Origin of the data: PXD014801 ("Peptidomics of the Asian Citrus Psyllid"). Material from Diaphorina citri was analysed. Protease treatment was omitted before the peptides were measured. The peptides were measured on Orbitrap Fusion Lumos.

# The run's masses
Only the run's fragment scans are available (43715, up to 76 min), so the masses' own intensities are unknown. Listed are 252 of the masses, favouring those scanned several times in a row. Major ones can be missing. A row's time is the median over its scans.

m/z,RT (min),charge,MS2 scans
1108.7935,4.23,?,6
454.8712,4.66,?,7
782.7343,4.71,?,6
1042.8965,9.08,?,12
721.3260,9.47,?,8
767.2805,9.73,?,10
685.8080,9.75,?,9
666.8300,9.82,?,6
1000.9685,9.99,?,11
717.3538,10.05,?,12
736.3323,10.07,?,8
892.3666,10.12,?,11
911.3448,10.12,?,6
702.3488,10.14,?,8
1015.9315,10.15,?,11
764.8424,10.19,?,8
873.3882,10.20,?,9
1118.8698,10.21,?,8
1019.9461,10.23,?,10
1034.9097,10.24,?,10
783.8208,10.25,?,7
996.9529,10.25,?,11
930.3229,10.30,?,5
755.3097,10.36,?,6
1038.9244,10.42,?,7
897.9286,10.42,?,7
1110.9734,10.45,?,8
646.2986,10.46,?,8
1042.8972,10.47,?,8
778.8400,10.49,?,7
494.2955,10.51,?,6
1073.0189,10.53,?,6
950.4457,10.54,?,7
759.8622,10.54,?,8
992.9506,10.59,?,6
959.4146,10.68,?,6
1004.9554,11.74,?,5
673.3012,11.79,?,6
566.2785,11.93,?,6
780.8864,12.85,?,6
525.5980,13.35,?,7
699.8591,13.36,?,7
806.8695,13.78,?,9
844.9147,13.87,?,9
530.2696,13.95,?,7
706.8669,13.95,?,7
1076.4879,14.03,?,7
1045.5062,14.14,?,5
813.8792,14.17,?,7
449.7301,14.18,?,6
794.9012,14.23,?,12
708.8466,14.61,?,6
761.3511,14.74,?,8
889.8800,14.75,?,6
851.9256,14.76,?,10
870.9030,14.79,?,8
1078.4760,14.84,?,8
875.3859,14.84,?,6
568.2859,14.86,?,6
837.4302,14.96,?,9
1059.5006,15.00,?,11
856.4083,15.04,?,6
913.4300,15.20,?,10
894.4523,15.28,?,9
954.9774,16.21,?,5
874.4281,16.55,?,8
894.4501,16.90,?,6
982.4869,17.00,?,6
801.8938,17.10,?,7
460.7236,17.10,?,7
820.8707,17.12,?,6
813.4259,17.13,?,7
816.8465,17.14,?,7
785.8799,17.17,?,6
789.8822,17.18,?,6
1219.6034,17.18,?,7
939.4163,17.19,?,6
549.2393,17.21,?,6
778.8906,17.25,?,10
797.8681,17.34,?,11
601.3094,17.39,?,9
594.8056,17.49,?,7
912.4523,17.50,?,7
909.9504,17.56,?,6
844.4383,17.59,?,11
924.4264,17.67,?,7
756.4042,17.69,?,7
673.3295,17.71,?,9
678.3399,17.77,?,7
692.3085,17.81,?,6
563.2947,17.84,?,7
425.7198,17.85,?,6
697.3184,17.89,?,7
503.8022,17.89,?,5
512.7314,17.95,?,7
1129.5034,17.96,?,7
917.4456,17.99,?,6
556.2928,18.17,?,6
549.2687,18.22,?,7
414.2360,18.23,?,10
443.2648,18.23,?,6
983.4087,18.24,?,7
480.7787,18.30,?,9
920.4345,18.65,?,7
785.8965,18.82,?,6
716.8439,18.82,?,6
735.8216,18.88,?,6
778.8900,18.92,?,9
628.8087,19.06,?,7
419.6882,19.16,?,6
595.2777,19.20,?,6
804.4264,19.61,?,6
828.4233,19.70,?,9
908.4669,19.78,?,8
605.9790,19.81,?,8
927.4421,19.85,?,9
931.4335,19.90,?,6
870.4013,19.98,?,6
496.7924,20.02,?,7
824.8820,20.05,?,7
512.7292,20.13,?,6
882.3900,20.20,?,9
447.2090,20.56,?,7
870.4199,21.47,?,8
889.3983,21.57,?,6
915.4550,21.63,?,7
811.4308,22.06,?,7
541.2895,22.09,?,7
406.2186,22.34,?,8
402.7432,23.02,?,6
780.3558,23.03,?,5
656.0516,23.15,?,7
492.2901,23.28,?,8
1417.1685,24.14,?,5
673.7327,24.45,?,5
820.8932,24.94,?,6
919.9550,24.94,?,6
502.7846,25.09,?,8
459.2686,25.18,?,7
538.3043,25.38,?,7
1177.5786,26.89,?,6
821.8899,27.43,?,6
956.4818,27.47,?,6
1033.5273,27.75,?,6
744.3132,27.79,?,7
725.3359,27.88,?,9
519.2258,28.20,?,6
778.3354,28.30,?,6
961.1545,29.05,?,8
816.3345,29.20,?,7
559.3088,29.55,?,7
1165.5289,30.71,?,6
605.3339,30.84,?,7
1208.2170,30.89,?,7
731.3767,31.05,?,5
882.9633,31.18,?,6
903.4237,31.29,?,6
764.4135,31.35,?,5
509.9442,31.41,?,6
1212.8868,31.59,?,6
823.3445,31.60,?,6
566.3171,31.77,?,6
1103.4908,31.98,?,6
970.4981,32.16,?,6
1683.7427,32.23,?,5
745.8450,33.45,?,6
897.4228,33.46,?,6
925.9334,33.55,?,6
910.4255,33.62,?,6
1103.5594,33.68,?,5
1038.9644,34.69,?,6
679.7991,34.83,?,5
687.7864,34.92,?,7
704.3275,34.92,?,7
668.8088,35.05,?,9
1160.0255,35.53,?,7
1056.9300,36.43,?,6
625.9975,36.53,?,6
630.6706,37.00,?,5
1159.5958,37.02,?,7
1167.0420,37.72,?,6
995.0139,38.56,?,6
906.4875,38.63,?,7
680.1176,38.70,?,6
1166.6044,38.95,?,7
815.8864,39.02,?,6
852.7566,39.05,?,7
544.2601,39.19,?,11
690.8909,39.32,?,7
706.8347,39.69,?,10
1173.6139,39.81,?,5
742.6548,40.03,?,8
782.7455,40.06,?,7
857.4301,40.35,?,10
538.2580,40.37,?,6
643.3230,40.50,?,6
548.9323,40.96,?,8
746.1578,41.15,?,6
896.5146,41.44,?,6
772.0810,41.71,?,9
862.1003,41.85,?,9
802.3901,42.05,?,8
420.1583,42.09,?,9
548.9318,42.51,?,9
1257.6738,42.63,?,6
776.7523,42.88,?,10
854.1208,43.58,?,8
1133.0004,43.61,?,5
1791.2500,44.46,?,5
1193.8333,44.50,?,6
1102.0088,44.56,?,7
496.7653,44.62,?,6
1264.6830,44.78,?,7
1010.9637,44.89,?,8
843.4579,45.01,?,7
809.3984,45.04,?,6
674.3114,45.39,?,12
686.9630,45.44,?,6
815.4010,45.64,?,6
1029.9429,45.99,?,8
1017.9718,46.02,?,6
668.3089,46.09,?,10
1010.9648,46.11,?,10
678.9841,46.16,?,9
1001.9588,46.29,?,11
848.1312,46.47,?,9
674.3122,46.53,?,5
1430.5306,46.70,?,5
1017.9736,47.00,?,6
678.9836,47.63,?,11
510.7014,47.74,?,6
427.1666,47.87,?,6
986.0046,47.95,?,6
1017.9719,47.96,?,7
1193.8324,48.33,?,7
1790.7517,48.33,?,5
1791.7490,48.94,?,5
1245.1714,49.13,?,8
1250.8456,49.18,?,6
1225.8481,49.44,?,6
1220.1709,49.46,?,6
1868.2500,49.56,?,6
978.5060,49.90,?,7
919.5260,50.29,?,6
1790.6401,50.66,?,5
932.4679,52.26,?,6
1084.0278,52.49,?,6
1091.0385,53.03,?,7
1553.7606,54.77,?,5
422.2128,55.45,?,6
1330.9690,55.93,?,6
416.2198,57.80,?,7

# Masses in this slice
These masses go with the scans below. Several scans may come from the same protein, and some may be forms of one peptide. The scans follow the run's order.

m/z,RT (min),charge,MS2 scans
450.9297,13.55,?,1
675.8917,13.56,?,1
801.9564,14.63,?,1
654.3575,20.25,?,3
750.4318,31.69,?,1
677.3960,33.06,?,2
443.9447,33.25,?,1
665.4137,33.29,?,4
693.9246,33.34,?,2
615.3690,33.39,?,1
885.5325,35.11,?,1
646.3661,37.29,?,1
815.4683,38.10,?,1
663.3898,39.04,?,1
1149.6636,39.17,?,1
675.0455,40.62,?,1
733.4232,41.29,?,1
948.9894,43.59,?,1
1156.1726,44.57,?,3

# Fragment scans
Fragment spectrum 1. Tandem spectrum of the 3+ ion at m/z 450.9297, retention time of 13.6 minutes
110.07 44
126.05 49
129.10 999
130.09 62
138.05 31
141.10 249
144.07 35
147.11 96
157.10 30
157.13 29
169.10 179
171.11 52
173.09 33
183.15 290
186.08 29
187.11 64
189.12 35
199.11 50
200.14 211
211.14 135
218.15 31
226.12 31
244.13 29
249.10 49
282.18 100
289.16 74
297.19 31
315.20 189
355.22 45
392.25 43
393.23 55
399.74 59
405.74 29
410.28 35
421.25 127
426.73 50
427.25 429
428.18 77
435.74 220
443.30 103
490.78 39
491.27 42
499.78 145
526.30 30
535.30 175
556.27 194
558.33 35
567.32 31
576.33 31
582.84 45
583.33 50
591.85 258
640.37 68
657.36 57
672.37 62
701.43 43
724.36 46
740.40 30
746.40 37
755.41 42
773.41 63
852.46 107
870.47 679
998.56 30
Peaks accounted for: 147.11 [y1 +K], 218.15 [y2 +A], 315.20 [y3 +P], 443.30 [y4 +K], 558.33 [y5 +D], 672.37 [y6 +N], 773.41 [y7 +T], 870.47 [y8 +P], 435.74 [y8^2+], 998.56 [y9 +K], 499.78 [y9^2+], 535.30 [y10^2+ +A], 591.85 [y11^2+ +L], 640.37 [y12^2+ +P], 427.25 [y12^3+], 169.10 [b2 +AP], 282.18 [b3 +L], 567.32 [b11^2+], 129.10 [y1-H2O], 130.09 [y1-NH3], 200.14 [y2-H2O], 297.19 [y3-H2O], 755.41 [y7-H2O], 852.46 [y8-H2O], 426.73 [y8-H2O^2+], 490.78 [y9-H2O^2+], 491.27 [y9-NH3^2+], 526.30 [y10-H2O^2+], 582.84 [y11-H2O^2+], 583.33 [y11-NH3^2+], 141.10 [a2], 171.11 [internal PT-CO], 183.15 [internal PL-CO], 199.11 [internal PT], 211.14 [internal PL], 244.13 [internal DK], 410.28 [internal PLAK], 428.18 [internal PTND], 556.27 [internal PTNDK]
Match: APLAKPTNDKPAK
Conf.: 0.99
Source protein: Predicted GPI-anchored protein 58 (LOC103521595, A0A1S4EQ87)

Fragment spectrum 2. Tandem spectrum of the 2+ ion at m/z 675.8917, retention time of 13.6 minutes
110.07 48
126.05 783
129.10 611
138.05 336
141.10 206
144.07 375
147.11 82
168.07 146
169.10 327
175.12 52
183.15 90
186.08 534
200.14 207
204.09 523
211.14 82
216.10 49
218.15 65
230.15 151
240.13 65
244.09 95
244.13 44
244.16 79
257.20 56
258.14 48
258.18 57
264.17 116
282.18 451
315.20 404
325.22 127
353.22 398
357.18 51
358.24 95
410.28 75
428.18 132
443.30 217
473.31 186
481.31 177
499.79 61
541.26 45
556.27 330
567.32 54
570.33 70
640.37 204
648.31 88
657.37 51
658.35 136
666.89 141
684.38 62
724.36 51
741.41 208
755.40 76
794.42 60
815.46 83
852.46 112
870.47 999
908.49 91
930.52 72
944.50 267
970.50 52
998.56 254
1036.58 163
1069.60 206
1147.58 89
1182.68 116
Same neutral mass as scan 1, at another charge and at about the same time. The peaks in common include scan 1's y1, y2, y3, y4, y8, y9, y9^2+ and y12^2+.
Peaks accounted for: 147.11 [y1 +K], 218.15 [y2 +A], 315.20 [y3 +P], 443.30 [y4 +K], 870.47 [y8], 998.56 [y9 +K], 499.79 [y9^2+], 1069.60 [y10 +A], 1182.68 [y11 +L], 640.37 [y12^2+ +P], 169.10 [b2 +AP], 282.18 [b3 +L], 353.22 [b4 +A], 481.31 [b5 +K], 908.49 [b9], 1036.58 [b10 +K], 567.32 [b11^2+ +P], 129.10 [y1-H2O], 200.14 [y2-H2O], 755.40 [y7-H2O], 852.46 [y8-H2O], 264.17 [b3-H2O], 141.10 [a2], 325.22 [a4], 666.89 [parent-H2O^2+], 183.15 [internal PL-CO], 211.14 [internal PL], 216.10 [internal TN], 244.13 [internal DK], 410.28 [internal PLAK], 428.18 [internal PTND], 556.27 [internal PTNDK]
Match: APLAKPTNDKPAK
Conf.: 0.99
Source protein: Predicted GPI-anchored protein 58 (LOC103521595, A0A1S4EQ87)

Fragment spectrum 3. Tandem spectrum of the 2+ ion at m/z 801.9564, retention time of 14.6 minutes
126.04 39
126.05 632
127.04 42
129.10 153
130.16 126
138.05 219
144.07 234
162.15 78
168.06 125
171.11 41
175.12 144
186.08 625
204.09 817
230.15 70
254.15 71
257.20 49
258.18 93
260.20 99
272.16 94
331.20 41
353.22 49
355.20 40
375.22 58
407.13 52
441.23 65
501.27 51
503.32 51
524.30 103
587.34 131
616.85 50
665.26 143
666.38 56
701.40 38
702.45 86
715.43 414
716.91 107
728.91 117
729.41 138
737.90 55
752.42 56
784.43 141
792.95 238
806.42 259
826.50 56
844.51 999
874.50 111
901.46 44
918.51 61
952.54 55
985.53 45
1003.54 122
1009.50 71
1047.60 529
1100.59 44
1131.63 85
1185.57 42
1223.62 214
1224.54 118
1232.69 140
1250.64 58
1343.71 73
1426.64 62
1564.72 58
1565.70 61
Peaks accounted for: 260.20 [y2 +LK], 375.22 [y3 +D], 503.32 [y4 +K], 702.45 [y6 +AK], 874.50 [y8 +GD], 1003.54 [y9 +E], 1131.63 [y10 +K], 1232.69 [y11 +T], 616.85 [y11^2+], 666.38 [y12^2+ +V], 716.91 [y13^2+ +T], 752.42 [y14^2+ +A], 171.11 [b2 +VA], 272.16 [b3 +T], 729.41 [b7], 901.46 [b9 +GD], 1100.59 [b11 +AK], 1343.71 [b13 +KD], 728.91 [b14^2+ +L], 129.10 [y1-H2O], 985.53 [y9-H2O], 254.15 [b3-H2O], 353.22 [b4-H2O], 792.95 [parent-H2O^2+]
Match: VATVTKEGDAKKDLK
Conf.: 0.99
Source protein: Predicted GPI-anchored protein 58 (LOC103521595, A0A1S4EQ87)

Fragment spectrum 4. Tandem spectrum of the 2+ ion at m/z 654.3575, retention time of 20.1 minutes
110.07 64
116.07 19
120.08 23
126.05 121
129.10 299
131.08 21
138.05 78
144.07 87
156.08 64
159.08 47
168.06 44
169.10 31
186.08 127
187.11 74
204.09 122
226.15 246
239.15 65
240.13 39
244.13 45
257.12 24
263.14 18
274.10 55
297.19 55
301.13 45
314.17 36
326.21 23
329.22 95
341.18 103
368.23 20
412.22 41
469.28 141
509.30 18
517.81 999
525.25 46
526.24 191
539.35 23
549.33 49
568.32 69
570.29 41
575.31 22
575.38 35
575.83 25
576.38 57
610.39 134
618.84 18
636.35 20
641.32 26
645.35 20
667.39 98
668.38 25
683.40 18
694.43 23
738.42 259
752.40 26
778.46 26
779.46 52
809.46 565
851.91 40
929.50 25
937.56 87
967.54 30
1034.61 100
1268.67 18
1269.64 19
Peaks accounted for: 187.11 [y2 +PA], 244.13 [y3 +G], 341.18 [y4 +P], 412.22 [y5 +A], 568.32 [y6 +R], 667.39 [y7 +V], 738.42 [y8 +A], 809.46 [y9 +A], 937.56 [y10 +K], 469.28 [y10^2+], 1034.61 [y11 +P], 517.81 [y11^2+], 159.08 [b2 +SA], 274.10 [b3 +D], 570.29 [b6 +PKA], 641.32 [b7 +A], 967.54 [b10 +VRA], 169.10 [y2-H2O], 509.30 [y11-NH3^2+], 131.08 [a2], 645.35 [parent-H2O^2+], 226.15 [internal PK], 297.19 [internal PKA], 368.23 [internal PKAA]
Match: SADPKAAVRAPGPA
Conf.: 0.99
Source protein: Predicted GPI-anchored protein 58 (LOC103521595, A0A1S4EQ87)

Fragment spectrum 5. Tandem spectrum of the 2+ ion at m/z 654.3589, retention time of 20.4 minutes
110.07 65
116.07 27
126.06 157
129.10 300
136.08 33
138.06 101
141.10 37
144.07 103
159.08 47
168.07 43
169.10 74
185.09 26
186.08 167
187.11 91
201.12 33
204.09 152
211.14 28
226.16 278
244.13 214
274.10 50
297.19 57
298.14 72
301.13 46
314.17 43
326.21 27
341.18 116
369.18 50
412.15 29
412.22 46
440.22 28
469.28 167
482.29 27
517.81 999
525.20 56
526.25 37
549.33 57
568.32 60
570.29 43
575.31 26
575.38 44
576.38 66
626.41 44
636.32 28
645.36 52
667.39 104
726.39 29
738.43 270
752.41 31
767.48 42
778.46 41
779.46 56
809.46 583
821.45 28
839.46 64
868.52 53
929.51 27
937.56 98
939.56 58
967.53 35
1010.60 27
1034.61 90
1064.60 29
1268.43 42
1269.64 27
Same precursor as scan 4 and at about the same time. Recurring here: that scan's y6, y7, y8, y9, y10, y10^2+, y11 and y11^2+.
Peaks accounted for: 187.11 [y2 +PA], 244.13 [y3 +G], 341.18 [y4 +P], 412.22 [y5 +A], 568.32 [y6 +R], 667.39 [y7 +V], 738.43 [y8 +A], 809.46 [y9 +A], 937.56 [y10 +K], 469.28 [y10^2+], 1034.61 [y11 +P], 517.81 [y11^2+], 159.08 [b2 +SA], 274.10 [b3 +D], 570.29 [b6 +PKA], 967.53 [b10], 169.10 [y2-H2O], 645.36 [parent-H2O^2+], 226.16 [internal PK], 297.19 [internal PKA]
Match: SADPKAAVRAPGPA
Conf.: 0.99
Source protein: Predicted GPI-anchored protein 58 (LOC103521595, A0A1S4EQ87)

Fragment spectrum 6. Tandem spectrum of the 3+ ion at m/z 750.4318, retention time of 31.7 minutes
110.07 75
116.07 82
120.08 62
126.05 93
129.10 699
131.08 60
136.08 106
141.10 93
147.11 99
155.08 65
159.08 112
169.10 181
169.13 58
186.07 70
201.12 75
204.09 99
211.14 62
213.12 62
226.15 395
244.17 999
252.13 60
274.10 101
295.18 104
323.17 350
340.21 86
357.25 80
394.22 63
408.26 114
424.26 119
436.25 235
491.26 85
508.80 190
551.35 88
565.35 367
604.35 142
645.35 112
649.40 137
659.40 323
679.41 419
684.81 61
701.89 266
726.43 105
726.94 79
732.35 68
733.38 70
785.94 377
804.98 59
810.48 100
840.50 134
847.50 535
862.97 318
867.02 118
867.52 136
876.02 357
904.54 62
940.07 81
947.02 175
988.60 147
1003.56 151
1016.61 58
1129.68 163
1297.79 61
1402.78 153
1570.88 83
Against scan 5, the neutral mass is about 941.57 Da heavier. Shared peaks include scan 5's b2 and b3. Moved by the same mass, divided by the ion's charge: that scan's y10^2+ to 940.07 (y20^2+ here), y11^2+ to 988.60 (y21^2+ here).
Peaks accounted for: 147.11 [y1 +K], 244.17 [y2 +P], 357.25 [y3 +L], 679.41 [y7], 340.21 [y7^2+], 847.50 [y9 +PA], 424.26 [y9^2+], 804.98 [y17^2+], 840.50 [y18^2+ +A], 876.02 [y19^2+ +A], 940.07 [y20^2+ +K], 988.60 [y21^2+ +P], 659.40 [y21^3+], 159.08 [b2 +SA], 274.10 [b3 +D], 645.35 [b14^2+], 1402.78 [b15 +L], 701.89 [b15^2+], 1570.88 [b17 +PA], 785.94 [b17^2+], 862.97 [b19^2+ +PG], 947.02 [b21^2+ +PA], 1003.56 [b22^2+ +L], 129.10 [y1-H2O], 226.15 [y2-H2O], 131.08 [a2], 141.10 [internal AP-CO], 155.08 [internal PG], 169.10 [internal AP], 211.14 [internal LP], 252.13 [internal PGP], 323.17 [internal APGP], 436.25 [internal PGPAL], 491.26 [internal PAPGPA]
Match: SADPKAAVRAPGPALPAPGPALPK
Conf.: 0.99
Source protein: Predicted GPI-anchored protein 58 (LOC103521595, A0A1S4EQ87)

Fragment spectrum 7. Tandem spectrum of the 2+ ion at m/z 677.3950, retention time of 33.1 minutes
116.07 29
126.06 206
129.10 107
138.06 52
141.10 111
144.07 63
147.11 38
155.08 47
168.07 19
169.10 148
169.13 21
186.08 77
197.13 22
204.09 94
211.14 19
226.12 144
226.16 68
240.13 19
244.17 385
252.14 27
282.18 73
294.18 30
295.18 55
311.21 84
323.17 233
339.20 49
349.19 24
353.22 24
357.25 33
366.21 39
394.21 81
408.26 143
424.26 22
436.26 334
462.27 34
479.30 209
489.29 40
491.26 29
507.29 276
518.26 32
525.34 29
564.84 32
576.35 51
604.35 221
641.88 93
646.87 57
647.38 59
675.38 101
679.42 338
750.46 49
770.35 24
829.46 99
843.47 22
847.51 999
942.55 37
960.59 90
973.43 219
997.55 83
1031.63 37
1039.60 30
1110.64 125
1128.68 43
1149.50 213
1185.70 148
Compared with scan 6, this peptide measures about 895.50 Da lighter. Shared peaks include that scan's y1, y2, y3, y7, y9 and y9^2+. Shifted by that mass: that scan's b15 to 507.29 (b6 here), b17 to 675.38 (b8 here).
Peaks accounted for: 147.11 [y1 +K], 244.17 [y2 +P], 357.25 [y3 +L], 525.34 [y5 +PA], 679.42 [y7 +PG], 750.46 [y8 +A], 847.51 [y9 +P], 424.26 [y9^2+], 960.59 [y10 +L], 1031.63 [y11 +A], 1128.68 [y12 +P], 564.84 [y12^2+], 1185.70 [y13 +G], 641.88 [y14^2+ +P], 169.10 [b2 +AP], 226.12 [b3 +G], 323.17 [b4 +P], 394.21 [b5 +A], 507.29 [b6 +L], 604.35 [b7 +P], 675.38 [b8 +A], 829.46 [b10 +PG], 997.55 [b12 +PA], 1110.64 [b13 +L], 129.10 [y1-H2O], 226.16 [y2-H2O], 489.29 [b6-H2O], 141.10 [a2], 295.18 [a4], 366.21 [a5], 479.30 [a6], 576.35 [a7], 155.08 [internal PG], 211.14 [internal LP], 252.14 [internal PGP], 282.18 [internal PAL], 339.20 [internal GPAL], 353.22 [internal ALPA], 436.26 [internal PGPAL], 491.26 [internal PAPGPA]
Match: APGPALPAPGPALPK
Conf.: 0.99
Source protein: Predicted GPI-anchored protein 58 (LOC103521595, A0A1S4EQ87)

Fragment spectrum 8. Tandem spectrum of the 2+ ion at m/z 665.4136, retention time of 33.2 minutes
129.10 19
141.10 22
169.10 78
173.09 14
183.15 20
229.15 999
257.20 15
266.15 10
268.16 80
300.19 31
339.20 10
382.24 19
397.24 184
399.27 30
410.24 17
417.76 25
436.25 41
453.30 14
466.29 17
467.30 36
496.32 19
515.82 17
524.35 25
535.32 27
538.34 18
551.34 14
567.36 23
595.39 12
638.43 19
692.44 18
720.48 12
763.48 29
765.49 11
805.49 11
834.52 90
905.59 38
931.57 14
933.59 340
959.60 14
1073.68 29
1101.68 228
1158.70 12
Peaks accounted for: 229.15 [y2 +PI], 300.19 [y3 +A], 397.24 [y4 +P], 257.20 [b2 +KK], 399.27 [b4 +AA], 567.36 [b6 +PA], 763.48 [b8 +VP], 382.24 [b8^2+], 834.52 [b9 +A], 417.76 [b9^2+], 933.59 [b10 +V], 467.30 [b10^2+], 515.82 [b11^2+ +P], 1101.68 [b12 +A], 551.34 [b12^2+], 905.59 [a10], 1073.68 [a12], 141.10 [internal AP-CO], 169.10 [internal AP], 266.15 [internal PAP], 268.16 [internal PAV], 339.20 [internal APAV], 436.25 [internal PAVPA], 535.32 [internal PAVPAV]
Match: KKAAPAVPAVPAPI
Conf.: 0.95
Source protein: Predicted GPI-anchored protein 58 (LOC103521595, A0A1S4EQ87)

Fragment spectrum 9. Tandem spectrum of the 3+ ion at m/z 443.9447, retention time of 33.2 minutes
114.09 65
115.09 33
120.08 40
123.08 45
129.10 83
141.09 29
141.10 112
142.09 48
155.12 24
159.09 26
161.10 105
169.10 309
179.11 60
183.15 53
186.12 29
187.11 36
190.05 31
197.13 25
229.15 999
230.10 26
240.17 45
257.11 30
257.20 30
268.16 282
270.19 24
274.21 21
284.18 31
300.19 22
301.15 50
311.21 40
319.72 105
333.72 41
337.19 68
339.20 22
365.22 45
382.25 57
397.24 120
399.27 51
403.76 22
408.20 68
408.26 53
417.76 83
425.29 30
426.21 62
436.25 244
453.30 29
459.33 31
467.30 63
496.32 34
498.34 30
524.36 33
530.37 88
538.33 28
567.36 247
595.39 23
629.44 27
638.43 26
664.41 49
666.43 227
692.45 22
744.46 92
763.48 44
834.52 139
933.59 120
Same neutral mass as scan 8, at another charge and at about the same time. The peaks in common include scan 8's b8^2+, b9, b9^2+, b10, b10^2+, y2, y3 and y4.
Peaks accounted for: 229.15 [y2 +PI], 300.19 [y3 +A], 397.24 [y4 +P], 664.41 [y7 +PAV], 257.20 [b2 +KK], 129.10 [b2^2+], 399.27 [b4 +AA], 496.32 [b5 +P], 567.36 [b6 +A], 284.18 [b6^2+], 666.43 [b7 +V], 333.72 [b7^2+], 763.48 [b8 +P], 382.25 [b8^2+], 834.52 [b9 +A], 417.76 [b9^2+], 933.59 [b10 +V], 467.30 [b10^2+], 114.09 [y1-H2O], 240.17 [b2-NH3], 311.21 [b3-NH3], 638.43 [a7], 141.10 [internal AP-CO], 169.10 [internal AP], 197.13 [internal VP], 268.16 [internal PAV], 339.20 [internal APAV], 365.22 [internal PAVP], 436.25 [internal PAVPA]
Match: KKAAPAVPAVPAPI
Conf.: 0.99
Source protein: Predicted GPI-anchored protein 58 (LOC103521595, A0A1S4EQ87)

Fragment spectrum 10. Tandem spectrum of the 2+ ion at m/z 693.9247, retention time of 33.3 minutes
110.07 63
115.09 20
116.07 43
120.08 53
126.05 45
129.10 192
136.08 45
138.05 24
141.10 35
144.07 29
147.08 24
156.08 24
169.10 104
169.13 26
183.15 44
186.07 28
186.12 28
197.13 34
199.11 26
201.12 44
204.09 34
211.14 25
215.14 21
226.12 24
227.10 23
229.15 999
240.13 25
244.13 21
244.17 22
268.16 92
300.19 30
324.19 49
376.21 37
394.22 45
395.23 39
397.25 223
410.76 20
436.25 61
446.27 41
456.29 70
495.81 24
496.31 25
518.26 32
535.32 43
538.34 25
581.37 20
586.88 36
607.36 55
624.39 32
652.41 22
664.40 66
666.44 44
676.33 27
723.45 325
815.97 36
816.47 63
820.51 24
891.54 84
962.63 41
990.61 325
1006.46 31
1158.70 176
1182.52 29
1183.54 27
Relative to scan 8, this peptide measures about 57.02 Da heavier. Shared peaks include scan 8's y2, y3 and y4. Moved by the same mass, divided by the ion's charge: scan 8's b4 to 456.29 (b5 here), b6 to 624.39 (b7 here), b8 to 820.51 (b9 here), b8^2+ to 410.76 (b9^2+ here), b9 to 891.54 (b10 here).
Peaks accounted for: 229.15 [y2 +PI], 300.19 [y3 +A], 397.25 [y4 +P], 496.31 [y5 +V], 664.40 [y7 +PA], 186.12 [b2 +GK], 456.29 [b5 +KAA], 624.39 [b7 +PA], 723.45 [b8 +V], 820.51 [b9 +P], 410.76 [b9^2+], 891.54 [b10 +A], 446.27 [b10^2+], 990.61 [b11 +V], 495.81 [b11^2+], 1158.70 [b13 +PA], 211.14 [y2-H2O], 169.10 [b2-NH3], 607.36 [b7-NH3], 169.13 [internal VP-CO], 197.13 [internal VP], 240.13 [internal AAP], 268.16 [internal PAV], 436.25 [internal PAVPA], 535.32 [internal PAVPAV]
Match: GKKAAPAVPAVPAPI
Conf.: 0.99
Source protein: Predicted GPI-anchored protein 58 (LOC103521595, A0A1S4EQ87)

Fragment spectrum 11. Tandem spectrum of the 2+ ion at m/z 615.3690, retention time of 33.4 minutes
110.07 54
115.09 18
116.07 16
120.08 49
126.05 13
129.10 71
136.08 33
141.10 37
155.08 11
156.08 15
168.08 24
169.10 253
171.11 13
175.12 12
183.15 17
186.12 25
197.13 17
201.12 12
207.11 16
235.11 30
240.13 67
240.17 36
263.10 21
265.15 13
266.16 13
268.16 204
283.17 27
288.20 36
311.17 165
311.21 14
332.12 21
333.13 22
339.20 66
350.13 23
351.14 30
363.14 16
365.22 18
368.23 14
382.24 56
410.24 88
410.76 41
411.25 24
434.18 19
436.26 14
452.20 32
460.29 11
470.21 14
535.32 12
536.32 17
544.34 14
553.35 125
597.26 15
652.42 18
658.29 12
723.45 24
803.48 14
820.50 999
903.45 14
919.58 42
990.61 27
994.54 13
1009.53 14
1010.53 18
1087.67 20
Peaks accounted for: 175.12 [y1 +R], 288.20 [y2 +I], 553.35 [y5 +PAP], 652.42 [y6 +V], 723.45 [y7 +A], 820.50 [y8 +P], 410.76 [y8^2+], 919.58 [y9 +V], 460.29 [y9^2+], 990.61 [y10 +A], 1087.67 [y11 +P], 544.34 [y11^2+], 240.13 [b3 +AAP], 311.17 [b4 +A], 410.24 [b5 +V], 368.23 [y3-NH3], 536.32 [y5-NH3], 803.48 [y8-NH3], 115.09 [a2], 283.17 [a4], 382.24 [a5], 141.10 [internal AP-CO], 169.10 [internal AP], 171.11 [internal AV], 197.13 [internal VP], 268.16 [internal PAV], 339.20 [internal APAV], 365.22 [internal PAVP], 436.26 [internal PAVPA], 535.32 [internal PAVPAV]
Match: AAPAVPAVPAPIR
Conf.: 0.99
Source protein: Predicted GPI-anchored protein 58 (LOC103521595, A0A1S4EQ87)

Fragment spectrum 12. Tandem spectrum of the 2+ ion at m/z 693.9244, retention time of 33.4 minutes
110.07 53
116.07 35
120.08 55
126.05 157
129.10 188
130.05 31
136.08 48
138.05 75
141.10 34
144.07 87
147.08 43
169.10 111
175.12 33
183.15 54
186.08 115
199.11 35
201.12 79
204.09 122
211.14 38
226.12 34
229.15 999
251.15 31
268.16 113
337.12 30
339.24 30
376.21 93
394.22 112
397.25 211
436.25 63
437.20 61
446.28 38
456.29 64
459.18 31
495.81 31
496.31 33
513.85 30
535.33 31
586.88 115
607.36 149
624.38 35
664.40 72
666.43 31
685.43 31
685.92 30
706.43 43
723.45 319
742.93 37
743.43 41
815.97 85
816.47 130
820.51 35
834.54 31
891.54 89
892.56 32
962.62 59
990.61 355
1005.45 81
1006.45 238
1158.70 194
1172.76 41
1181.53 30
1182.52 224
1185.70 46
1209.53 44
The same precursor as scan 10 and at about the same time. Shared peaks include that scan's b10^2+, b11, b11^2+, b13, y2, y4, y5 and y7.
Peaks accounted for: 229.15 [y2 +PI], 397.25 [y4 +PA], 496.31 [y5 +V], 664.40 [y7 +PA], 456.29 [b5], 624.38 [b7 +PA], 723.45 [b8 +V], 820.51 [b9 +P], 891.54 [b10 +A], 446.28 [b10^2+], 990.61 [b11 +V], 495.81 [b11^2+], 1158.70 [b13 +PA], 211.14 [y2-H2O], 169.10 [b2-NH3], 535.33 [b6-H2O], 607.36 [b7-NH3], 706.43 [b8-NH3], 268.16 [internal PAV], 436.25 [internal PAVPA]
Match: GKKAAPAVPAVPAPI
Conf.: 0.99
Source protein: Predicted GPI-anchored protein 58 (LOC103521595, A0A1S4EQ87)

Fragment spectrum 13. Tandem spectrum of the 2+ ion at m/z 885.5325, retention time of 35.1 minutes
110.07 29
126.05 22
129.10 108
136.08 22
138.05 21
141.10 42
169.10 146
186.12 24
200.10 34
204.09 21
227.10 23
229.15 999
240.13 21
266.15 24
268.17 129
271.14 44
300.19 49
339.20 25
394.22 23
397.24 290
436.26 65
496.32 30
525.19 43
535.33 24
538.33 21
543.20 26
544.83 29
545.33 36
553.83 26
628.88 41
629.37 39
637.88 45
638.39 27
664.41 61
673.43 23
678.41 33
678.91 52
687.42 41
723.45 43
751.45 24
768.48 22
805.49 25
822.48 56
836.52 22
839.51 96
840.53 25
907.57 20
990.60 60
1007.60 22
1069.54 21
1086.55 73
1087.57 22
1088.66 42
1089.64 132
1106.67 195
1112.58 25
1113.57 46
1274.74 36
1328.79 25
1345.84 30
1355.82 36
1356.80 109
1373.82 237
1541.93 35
Compared with scan 10, this peptide measures about 383.22 Da heavier. Shared peaks include that scan's y2, y3, y4, y5 and y7. Moved by the same mass, divided by the ion's charge: scan 10's b5 to 839.51 (b9 here), b7 to 1007.60 (b11 here), b8 to 1106.67 (b12 here), b10 to 1274.74 (b14 here), b10^2+ to 637.88 (b14^2+ here).
Peaks accounted for: 229.15 [y2 +PI], 300.19 [y3 +A], 397.24 [y4 +P], 496.32 [y5 +V], 664.41 [y7 +PA], 200.10 [b2 +QA], 271.14 [b3 +A], 768.48 [b8], 839.51 [b9 +A], 1007.60 [b11 +PA], 1106.67 [b12 +V], 553.83 [b12^2+], 1274.74 [b14 +PA], 637.88 [b14^2+], 1373.82 [b15 +V], 687.42 [b15^2+], 1541.93 [b17 +PA], 751.45 [b8-NH3], 822.48 [b9-NH3], 1088.66 [b12-H2O], 1089.64 [b12-NH3], 544.83 [b12-H2O^2+], 545.33 [b12-NH3^2+], 628.88 [b14-H2O^2+], 629.37 [b14-NH3^2+], 1355.82 [b15-H2O], 1356.80 [b15-NH3], 678.41 [b15-H2O^2+], 678.91 [b15-NH3^2+], 141.10 [internal AP-CO], 169.10 [internal AP], 186.12 [internal GK], 240.13 [internal AAP], 266.15 [internal PAP], 268.17 [internal PAV], 339.20 [internal APAV], 436.26 [internal PAVPA], 535.33 [internal PAVPAV]
Match: QAALGKKAAPAVPAVPAPI
Conf.: 0.99
Source protein: Predicted GPI-anchored protein 58 (LOC103521595, A0A1S4EQ87)

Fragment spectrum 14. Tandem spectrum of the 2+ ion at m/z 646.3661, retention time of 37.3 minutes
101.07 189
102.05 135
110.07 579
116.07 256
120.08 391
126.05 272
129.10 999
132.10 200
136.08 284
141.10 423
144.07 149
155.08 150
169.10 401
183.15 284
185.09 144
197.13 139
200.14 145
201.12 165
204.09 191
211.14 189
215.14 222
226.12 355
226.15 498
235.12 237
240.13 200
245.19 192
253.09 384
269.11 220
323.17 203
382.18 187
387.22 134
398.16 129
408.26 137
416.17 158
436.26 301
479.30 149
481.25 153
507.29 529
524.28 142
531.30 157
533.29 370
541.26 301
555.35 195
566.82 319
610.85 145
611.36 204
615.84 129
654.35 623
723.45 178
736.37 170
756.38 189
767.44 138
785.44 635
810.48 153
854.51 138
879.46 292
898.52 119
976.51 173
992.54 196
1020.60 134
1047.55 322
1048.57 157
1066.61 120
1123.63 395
Peaks accounted for: 132.10 [y1 +L], 245.19 [y2 +L], 785.44 [y7], 898.52 [y8 +L], 1066.61 [y10 +PA], 1123.63 [y11 +G], 610.85 [y12^2+ +P], 169.10 [b2 +AP], 226.12 [b3 +G], 323.17 [b4 +P], 507.29 [b6 +AL], 976.51 [b10], 1047.55 [b11 +A], 524.28 [b11^2+], 141.10 [a2], 479.30 [a6], 436.26 [internal PGPAL], 541.26 [internal PKEDA], 654.35 [internal PKEDAL], 102.05 [imm. E], 611.36 [y12^2+ iso1]
Match: APGPALPKEDALL
Conf.: 0.99
Source protein: Predicted GPI-anchored protein 58 (LOC103521595, A0A1S4EQ87)

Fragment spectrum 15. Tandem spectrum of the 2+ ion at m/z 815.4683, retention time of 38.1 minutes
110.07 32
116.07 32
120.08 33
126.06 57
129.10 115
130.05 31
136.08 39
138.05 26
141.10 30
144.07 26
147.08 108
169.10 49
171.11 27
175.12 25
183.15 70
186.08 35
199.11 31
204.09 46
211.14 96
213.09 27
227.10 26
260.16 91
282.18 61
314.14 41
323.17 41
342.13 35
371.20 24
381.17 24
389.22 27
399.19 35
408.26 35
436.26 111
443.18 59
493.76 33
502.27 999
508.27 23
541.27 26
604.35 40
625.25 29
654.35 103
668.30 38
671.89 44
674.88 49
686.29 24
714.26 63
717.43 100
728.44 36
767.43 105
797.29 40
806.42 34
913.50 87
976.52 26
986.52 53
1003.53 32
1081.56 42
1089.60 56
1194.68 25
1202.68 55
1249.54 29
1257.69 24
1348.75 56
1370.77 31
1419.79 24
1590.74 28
Peaks accounted for: 147.08 [y1 +Q], 260.16 [y2 +L], 913.50 [y8], 1194.68 [y11 +PAL], 1348.75 [y13 +PG], 674.88 [y13^2+], 1419.79 [y14 +A], 211.14 [b2 +LP], 282.18 [b3 +A], 436.26 [b5 +PG], 604.35 [b7 +PA], 717.43 [b8 +L], 1257.69 [b13], 1370.77 [b14 +L], 130.05 [y1-NH3], 183.15 [a2], 408.26 [a5], 323.17 [internal PAPG], 541.27 [internal PKEDA], 654.35 [internal PKEDAL]
Match: LPAPGPALPKEDALLQ
Conf.: 0.99
Source protein: Predicted GPI-anchored protein 58 (LOC103521595, A0A1S4EQ87)

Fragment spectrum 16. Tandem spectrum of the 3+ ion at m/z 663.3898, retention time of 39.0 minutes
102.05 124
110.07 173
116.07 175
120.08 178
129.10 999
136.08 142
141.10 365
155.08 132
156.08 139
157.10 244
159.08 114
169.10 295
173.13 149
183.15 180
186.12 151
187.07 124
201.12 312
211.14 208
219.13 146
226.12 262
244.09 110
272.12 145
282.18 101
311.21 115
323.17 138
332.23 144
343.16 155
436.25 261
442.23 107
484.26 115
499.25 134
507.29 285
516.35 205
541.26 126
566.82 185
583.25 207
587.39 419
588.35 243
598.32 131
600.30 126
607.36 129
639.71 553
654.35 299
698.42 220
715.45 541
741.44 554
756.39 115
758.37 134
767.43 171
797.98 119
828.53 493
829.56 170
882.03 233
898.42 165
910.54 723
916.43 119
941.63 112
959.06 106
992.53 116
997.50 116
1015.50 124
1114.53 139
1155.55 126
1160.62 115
Compared with scan 14, the neutral mass is about 696.43 Da heavier. Shared peaks include scan 14's b2, b3, b4 and b6. Shifted by that mass, divided by the ion's charge: that scan's y1 to 828.53 (y8 here), y12^2+ to 959.06 (y19^2+ here).
Peaks accounted for: 332.23 [y3 +GKK], 516.35 [y5 +AL], 587.39 [y6 +A], 715.45 [y7 +Q], 828.53 [y8 +L], 741.44 [y14^2+], 797.98 [y15^2+ +L], 882.03 [y17^2+ +PA], 588.35 [y17^3+], 910.54 [y18^2+ +G], 607.36 [y18^3+], 959.06 [y19^2+ +P], 639.71 [y19^3+], 169.10 [b2 +AP], 226.12 [b3 +G], 323.17 [b4 +P], 507.29 [b6 +AL], 1160.62 [b12], 129.10 [y1-H2O], 698.42 [y7-NH3], 141.10 [a2], 436.25 [internal PGPAL], 654.35 [internal PKEDAL], 102.05 [imm. E]
Match: APGPALPKEDALLQAALGKK
Conf.: 0.99
Source protein: Predicted GPI-anchored protein 58 (LOC103521595, A0A1S4EQ87)

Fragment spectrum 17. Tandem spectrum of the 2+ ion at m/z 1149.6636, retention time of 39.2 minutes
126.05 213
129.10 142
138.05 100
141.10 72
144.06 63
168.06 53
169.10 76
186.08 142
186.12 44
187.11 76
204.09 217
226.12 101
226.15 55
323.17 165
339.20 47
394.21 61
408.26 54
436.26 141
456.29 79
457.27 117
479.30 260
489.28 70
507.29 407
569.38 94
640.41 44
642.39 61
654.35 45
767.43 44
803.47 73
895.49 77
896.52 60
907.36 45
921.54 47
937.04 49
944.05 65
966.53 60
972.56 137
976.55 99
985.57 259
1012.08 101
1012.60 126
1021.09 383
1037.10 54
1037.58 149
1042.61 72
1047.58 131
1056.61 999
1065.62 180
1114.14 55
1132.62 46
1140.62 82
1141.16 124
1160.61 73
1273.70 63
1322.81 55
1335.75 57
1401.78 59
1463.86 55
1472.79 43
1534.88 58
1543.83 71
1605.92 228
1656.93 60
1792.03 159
Relative to scan 16, this peptide measures about 310.17 Da heavier. Recurring here: scan 16's b2, b3, b4 and b6. Shifted by that mass, divided by the ion's charge: that scan's y3 to 642.39 (y7 here), y14^2+ to 896.52 (y18^2+ here), y17^2+ to 1037.10 (y21^2+ here), y18^2+ to 1065.62 (y22^2+ here), y19^2+ to 1114.14 (y23^2+ here).
Peaks accounted for: 187.11 [y2 +PA], 457.27 [y5 +KAA], 642.39 [y7 +GK], 1322.81 [y14], 1792.03 [y18], 896.52 [y18^2+], 1037.10 [y21^2+ +PAL], 1065.62 [y22^2+ +G], 1114.14 [y23^2+ +P], 169.10 [b2 +AP], 226.12 [b3 +G], 323.17 [b4 +P], 394.21 [b5 +A], 507.29 [b6 +L], 1273.70 [b13], 1401.78 [b14 +Q], 1472.79 [b15 +A], 1543.83 [b16 +A], 1656.93 [b17 +L], 921.54 [b19^2+ +GK], 985.57 [b20^2+ +K], 1021.09 [b21^2+ +A], 1056.61 [b22^2+ +A], 944.05 [y19-H2O^2+], 489.28 [b6-H2O], 976.55 [b20-H2O^2+], 1012.08 [b21-H2O^2+], 141.10 [a2], 479.30 [a6], 1141.16 [parent-NH3^2+], 186.12 [internal GK], 226.15 [internal PK], 339.20 [internal GPAL], 436.26 [internal PGPAL]
Match: APGPALPKEDALLQAALGKKAAPA
Conf.: 0.99
Source protein: Predicted GPI-anchored protein 58 (LOC103521595, A0A1S4EQ87)

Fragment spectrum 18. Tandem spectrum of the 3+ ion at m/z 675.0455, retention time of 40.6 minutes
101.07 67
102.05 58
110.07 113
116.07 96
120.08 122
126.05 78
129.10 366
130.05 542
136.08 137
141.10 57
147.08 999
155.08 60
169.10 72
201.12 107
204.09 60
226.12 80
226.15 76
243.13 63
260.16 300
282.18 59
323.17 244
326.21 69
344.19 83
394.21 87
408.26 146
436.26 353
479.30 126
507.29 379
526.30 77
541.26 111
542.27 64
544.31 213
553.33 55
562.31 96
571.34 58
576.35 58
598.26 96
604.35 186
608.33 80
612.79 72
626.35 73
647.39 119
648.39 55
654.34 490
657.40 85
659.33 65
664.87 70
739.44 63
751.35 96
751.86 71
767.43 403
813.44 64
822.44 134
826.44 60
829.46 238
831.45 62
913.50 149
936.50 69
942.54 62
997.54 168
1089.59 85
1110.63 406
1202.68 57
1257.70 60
Compared with scan 15, this peptide measures about 393.19 Da heavier. Recurring here: scan 15's y1, y2 and y8. Shifted by that mass: scan 15's b2 to 604.35 (b7 here), b5 to 829.46 (b10 here), b7 to 997.54 (b12 here), b8 to 1110.63 (b13 here).
Peaks accounted for: 147.08 [y1 +Q], 260.16 [y2 +L], 913.50 [y8], 626.35 [y12^2+], 169.10 [b2 +AP], 226.12 [b3 +G], 323.17 [b4 +P], 394.21 [b5 +A], 507.29 [b6 +L], 604.35 [b7 +P], 829.46 [b10 +APG], 997.54 [b12 +PA], 1110.63 [b13 +L], 130.05 [y1-NH3], 243.13 [y2-NH3], 141.10 [a2], 479.30 [a6], 155.08 [internal PG], 226.15 [internal PK], 282.18 [internal PAL], 436.26 [internal PGPAL], 541.26 [internal PKEDA], 654.34 [internal PKEDAL], 101.07 [imm. Q], 102.05 [imm. E]
Match: APGPALPAPGPALPKEDALLQ
Conf.: 0.99
Source protein: Predicted GPI-anchored protein 58 (LOC103521595, A0A1S4EQ87)

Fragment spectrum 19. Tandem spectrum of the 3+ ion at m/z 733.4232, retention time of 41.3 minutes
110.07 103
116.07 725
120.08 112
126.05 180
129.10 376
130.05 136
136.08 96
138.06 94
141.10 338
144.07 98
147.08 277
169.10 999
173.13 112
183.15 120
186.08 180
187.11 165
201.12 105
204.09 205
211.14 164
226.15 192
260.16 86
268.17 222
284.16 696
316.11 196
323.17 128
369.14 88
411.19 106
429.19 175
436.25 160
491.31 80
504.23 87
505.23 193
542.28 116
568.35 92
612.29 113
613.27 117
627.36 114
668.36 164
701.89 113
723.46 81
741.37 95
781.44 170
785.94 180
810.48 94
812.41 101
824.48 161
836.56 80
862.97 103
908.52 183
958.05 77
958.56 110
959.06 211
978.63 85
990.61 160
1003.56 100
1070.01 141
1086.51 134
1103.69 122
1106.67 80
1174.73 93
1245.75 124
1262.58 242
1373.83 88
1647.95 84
Peaks accounted for: 116.07 [y1 +P], 187.11 [y2 +A], 284.16 [y3 +P], 316.11 [b3 +EDA], 429.19 [b4 +L], 542.28 [b5 +L], 741.37 [b7 +QA], 812.41 [b8 +A], 1647.95 [b17], 824.48 [b17^2+], 908.52 [b19^2+ +PA], 958.05 [b20^2+ +V], 169.10 [y2-H2O], 411.19 [b4-H2O], 268.17 [internal PAV], 436.25 [internal PAVPA], 958.56 [b20^2+ iso1], 959.06 [b20^2+ iso2]
Match: EDALLQAALGKKAAPAVPAVPAP
Conf.: 0.90
Source protein: Predicted GPI-anchored protein 58 (LOC103521595, A0A1S4EQ87)

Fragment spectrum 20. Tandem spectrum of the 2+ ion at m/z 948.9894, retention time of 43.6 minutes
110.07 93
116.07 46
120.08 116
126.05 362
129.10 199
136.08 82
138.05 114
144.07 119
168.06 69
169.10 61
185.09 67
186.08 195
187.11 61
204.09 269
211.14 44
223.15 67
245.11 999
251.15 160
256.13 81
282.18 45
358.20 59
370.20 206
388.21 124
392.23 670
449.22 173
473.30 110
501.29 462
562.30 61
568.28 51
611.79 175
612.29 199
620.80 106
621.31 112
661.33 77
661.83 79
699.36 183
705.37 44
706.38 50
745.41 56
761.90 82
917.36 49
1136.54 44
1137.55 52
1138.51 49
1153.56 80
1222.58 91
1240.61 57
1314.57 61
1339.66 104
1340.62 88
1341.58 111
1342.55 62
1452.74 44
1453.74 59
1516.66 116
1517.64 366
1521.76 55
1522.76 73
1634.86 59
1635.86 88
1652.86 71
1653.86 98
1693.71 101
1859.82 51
Peaks accounted for: 245.11 [y2 +PE], 358.20 [y3 +L], 185.09 [b2 +SP], 256.13 [b3 +A], 1153.56 [b11], 620.80 [b12^2+ +S], 1339.66 [b13 +V], 1452.74 [b14 +L], 1652.86 [b16 +SL], 1136.54 [b11-NH3], 568.28 [b11-H2O^2+], 1222.58 [b12-H2O], 611.79 [b12-H2O^2+], 661.33 [b13-H2O^2+], 661.83 [b13-NH3^2+], 1521.76 [b15-H2O], 1522.76 [b15-NH3], 1634.86 [b16-H2O], 282.18 [internal APL], 110.07 [imm. H], 120.08 [imm. F], 612.29 [b12-H2O^2+ iso1], 621.31 [b12^2+ iso1], 1137.55 [b11-NH3 iso1], 1453.74 [b14 iso1], 1635.86 [b16-H2O iso1], 1653.86 [b16 iso1]
Match: SPAPLTHTNSFSVLSLPE
Conf.: 0.90
Source protein: Eukaryotic translation initiation factor 4 gamma 3-like (LOC103524978, A0A3Q0INZ4)

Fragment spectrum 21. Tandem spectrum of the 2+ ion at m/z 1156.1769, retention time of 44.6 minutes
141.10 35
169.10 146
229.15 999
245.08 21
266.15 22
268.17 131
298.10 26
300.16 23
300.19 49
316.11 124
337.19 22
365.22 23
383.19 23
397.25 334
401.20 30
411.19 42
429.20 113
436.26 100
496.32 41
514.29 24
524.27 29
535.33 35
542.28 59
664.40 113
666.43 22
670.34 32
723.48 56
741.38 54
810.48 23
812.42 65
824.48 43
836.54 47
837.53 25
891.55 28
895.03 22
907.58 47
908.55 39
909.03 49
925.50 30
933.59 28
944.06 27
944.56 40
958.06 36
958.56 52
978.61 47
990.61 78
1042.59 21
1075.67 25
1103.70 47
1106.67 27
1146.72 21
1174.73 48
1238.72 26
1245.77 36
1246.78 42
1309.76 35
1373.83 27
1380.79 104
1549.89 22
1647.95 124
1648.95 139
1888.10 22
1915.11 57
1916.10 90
Compared with scan 19, this peptide measures about 113.09 Da heavier. Recurring here: scan 19's b3, b4, b5, b7, b8, b17, b17^2+ and b20^2+. Shifted by that mass: scan 19's y1 to 229.15 (y2 here), y2 to 300.19 (y3 here), y3 to 397.25 (y4 here).
Peaks accounted for: 229.15 [y2 +PI], 300.19 [y3 +A], 397.25 [y4 +P], 496.32 [y5 +V], 664.40 [y7 +PA], 245.08 [b2 +ED], 316.11 [b3 +A], 429.20 [b4 +L], 542.28 [b5 +L], 670.34 [b6 +Q], 741.38 [b7 +A], 812.42 [b8 +A], 925.50 [b9 +L], 1238.72 [b12 +GKK], 1309.76 [b13 +A], 1380.79 [b14 +A], 1647.95 [b17 +PAV], 824.48 [b17^2+], 1915.11 [b20 +PAV], 958.06 [b20^2+], 298.10 [b3-H2O], 411.19 [b4-H2O], 524.27 [b5-H2O], 401.20 [a4], 514.29 [a5], 141.10 [internal AP-CO], 169.10 [internal AP], 266.15 [internal PAP], 268.17 [internal PAV], 300.16 [internal DAL], 365.22 [internal PAVP], 436.26 [internal PAVPA], 535.33 [internal PAVPAV], 958.56 [b20^2+ iso1], 1648.95 [b17 iso1], 1916.10 [b20 iso1]
Match: EDALLQAALGKKAAPAVPAVPAPI
Conf.: 0.99
Source protein: Predicted GPI-anchored protein 58 (LOC103521595, A0A1S4EQ87)

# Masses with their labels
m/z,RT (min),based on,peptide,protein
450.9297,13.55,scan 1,APLAKPTNDKPAK,Predicted GPI-anchored protein 58 (A0A1S4EQ87)
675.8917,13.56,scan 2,APLAKPTNDKPAK,Predicted GPI-anchored protein 58 (A0A1S4EQ87)
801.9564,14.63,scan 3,VATVTKEGDAKKDLK,Predicted GPI-anchored protein 58 (A0A1S4EQ87)
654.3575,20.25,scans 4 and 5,SADPKAAVRAPGPA,Predicted GPI-anchored protein 58 (A0A1S4EQ87)
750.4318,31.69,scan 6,SADPKAAVRAPGPALPAPGPALPK,Predicted GPI-anchored protein 58 (A0A1S4EQ87)
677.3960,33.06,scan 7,APGPALPAPGPALPK,Predicted GPI-anchored protein 58 (A0A1S4EQ87)
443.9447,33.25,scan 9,KKAAPAVPAVPAPI,Predicted GPI-anchored protein 58 (A0A1S4EQ87)
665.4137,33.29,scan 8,KKAAPAVPAVPAPI,Predicted GPI-anchored protein 58 (A0A1S4EQ87)
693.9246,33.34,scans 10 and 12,GKKAAPAVPAVPAPI,Predicted GPI-anchored protein 58 (A0A1S4EQ87)
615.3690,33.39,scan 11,AAPAVPAVPAPIR,Predicted GPI-anchored protein 58 (A0A1S4EQ87)
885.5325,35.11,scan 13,QAALGKKAAPAVPAVPAPI,Predicted GPI-anchored protein 58 (A0A1S4EQ87)
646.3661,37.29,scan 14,APGPALPKEDALL,Predicted GPI-anchored protein 58 (A0A1S4EQ87)
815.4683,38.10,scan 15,LPAPGPALPKEDALLQ,Predicted GPI-anchored protein 58 (A0A1S4EQ87)
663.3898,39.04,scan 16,APGPALPKEDALLQAALGKK,Predicted GPI-anchored protein 58 (A0A1S4EQ87)
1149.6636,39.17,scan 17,APGPALPKEDALLQAALGKKAAPA,Predicted GPI-anchored protein 58 (A0A1S4EQ87)
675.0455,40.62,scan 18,APGPALPAPGPALPKEDALLQ,Predicted GPI-anchored protein 58 (A0A1S4EQ87)
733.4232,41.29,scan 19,EDALLQAALGKKAAPAVPAVPAP,Predicted GPI-anchored protein 58 (A0A1S4EQ87)
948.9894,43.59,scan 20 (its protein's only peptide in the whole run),SPAPLTHTNSFSVLSLPE,Eukaryotic translation initiation factor 4 gamma 3-like (A0A3Q0INZ4) (rests on one peptide)
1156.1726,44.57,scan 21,EDALLQAALGKKAAPAVPAVPAPI,Predicted GPI-anchored protein 58 (A0A1S4EQ87)

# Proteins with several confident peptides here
- Scans 1, 2, 3, 4, 5, 6, 7, 8, 9, 10, 11, 12, 13, 14, 15, 16, 17, 18, 19 and 21: 16 peptides of Predicted GPI-anchored protein 58 (LOC103521595, A0A1S4EQ87). These scans cover residues 76-90 and 102-163 of its 163 residues.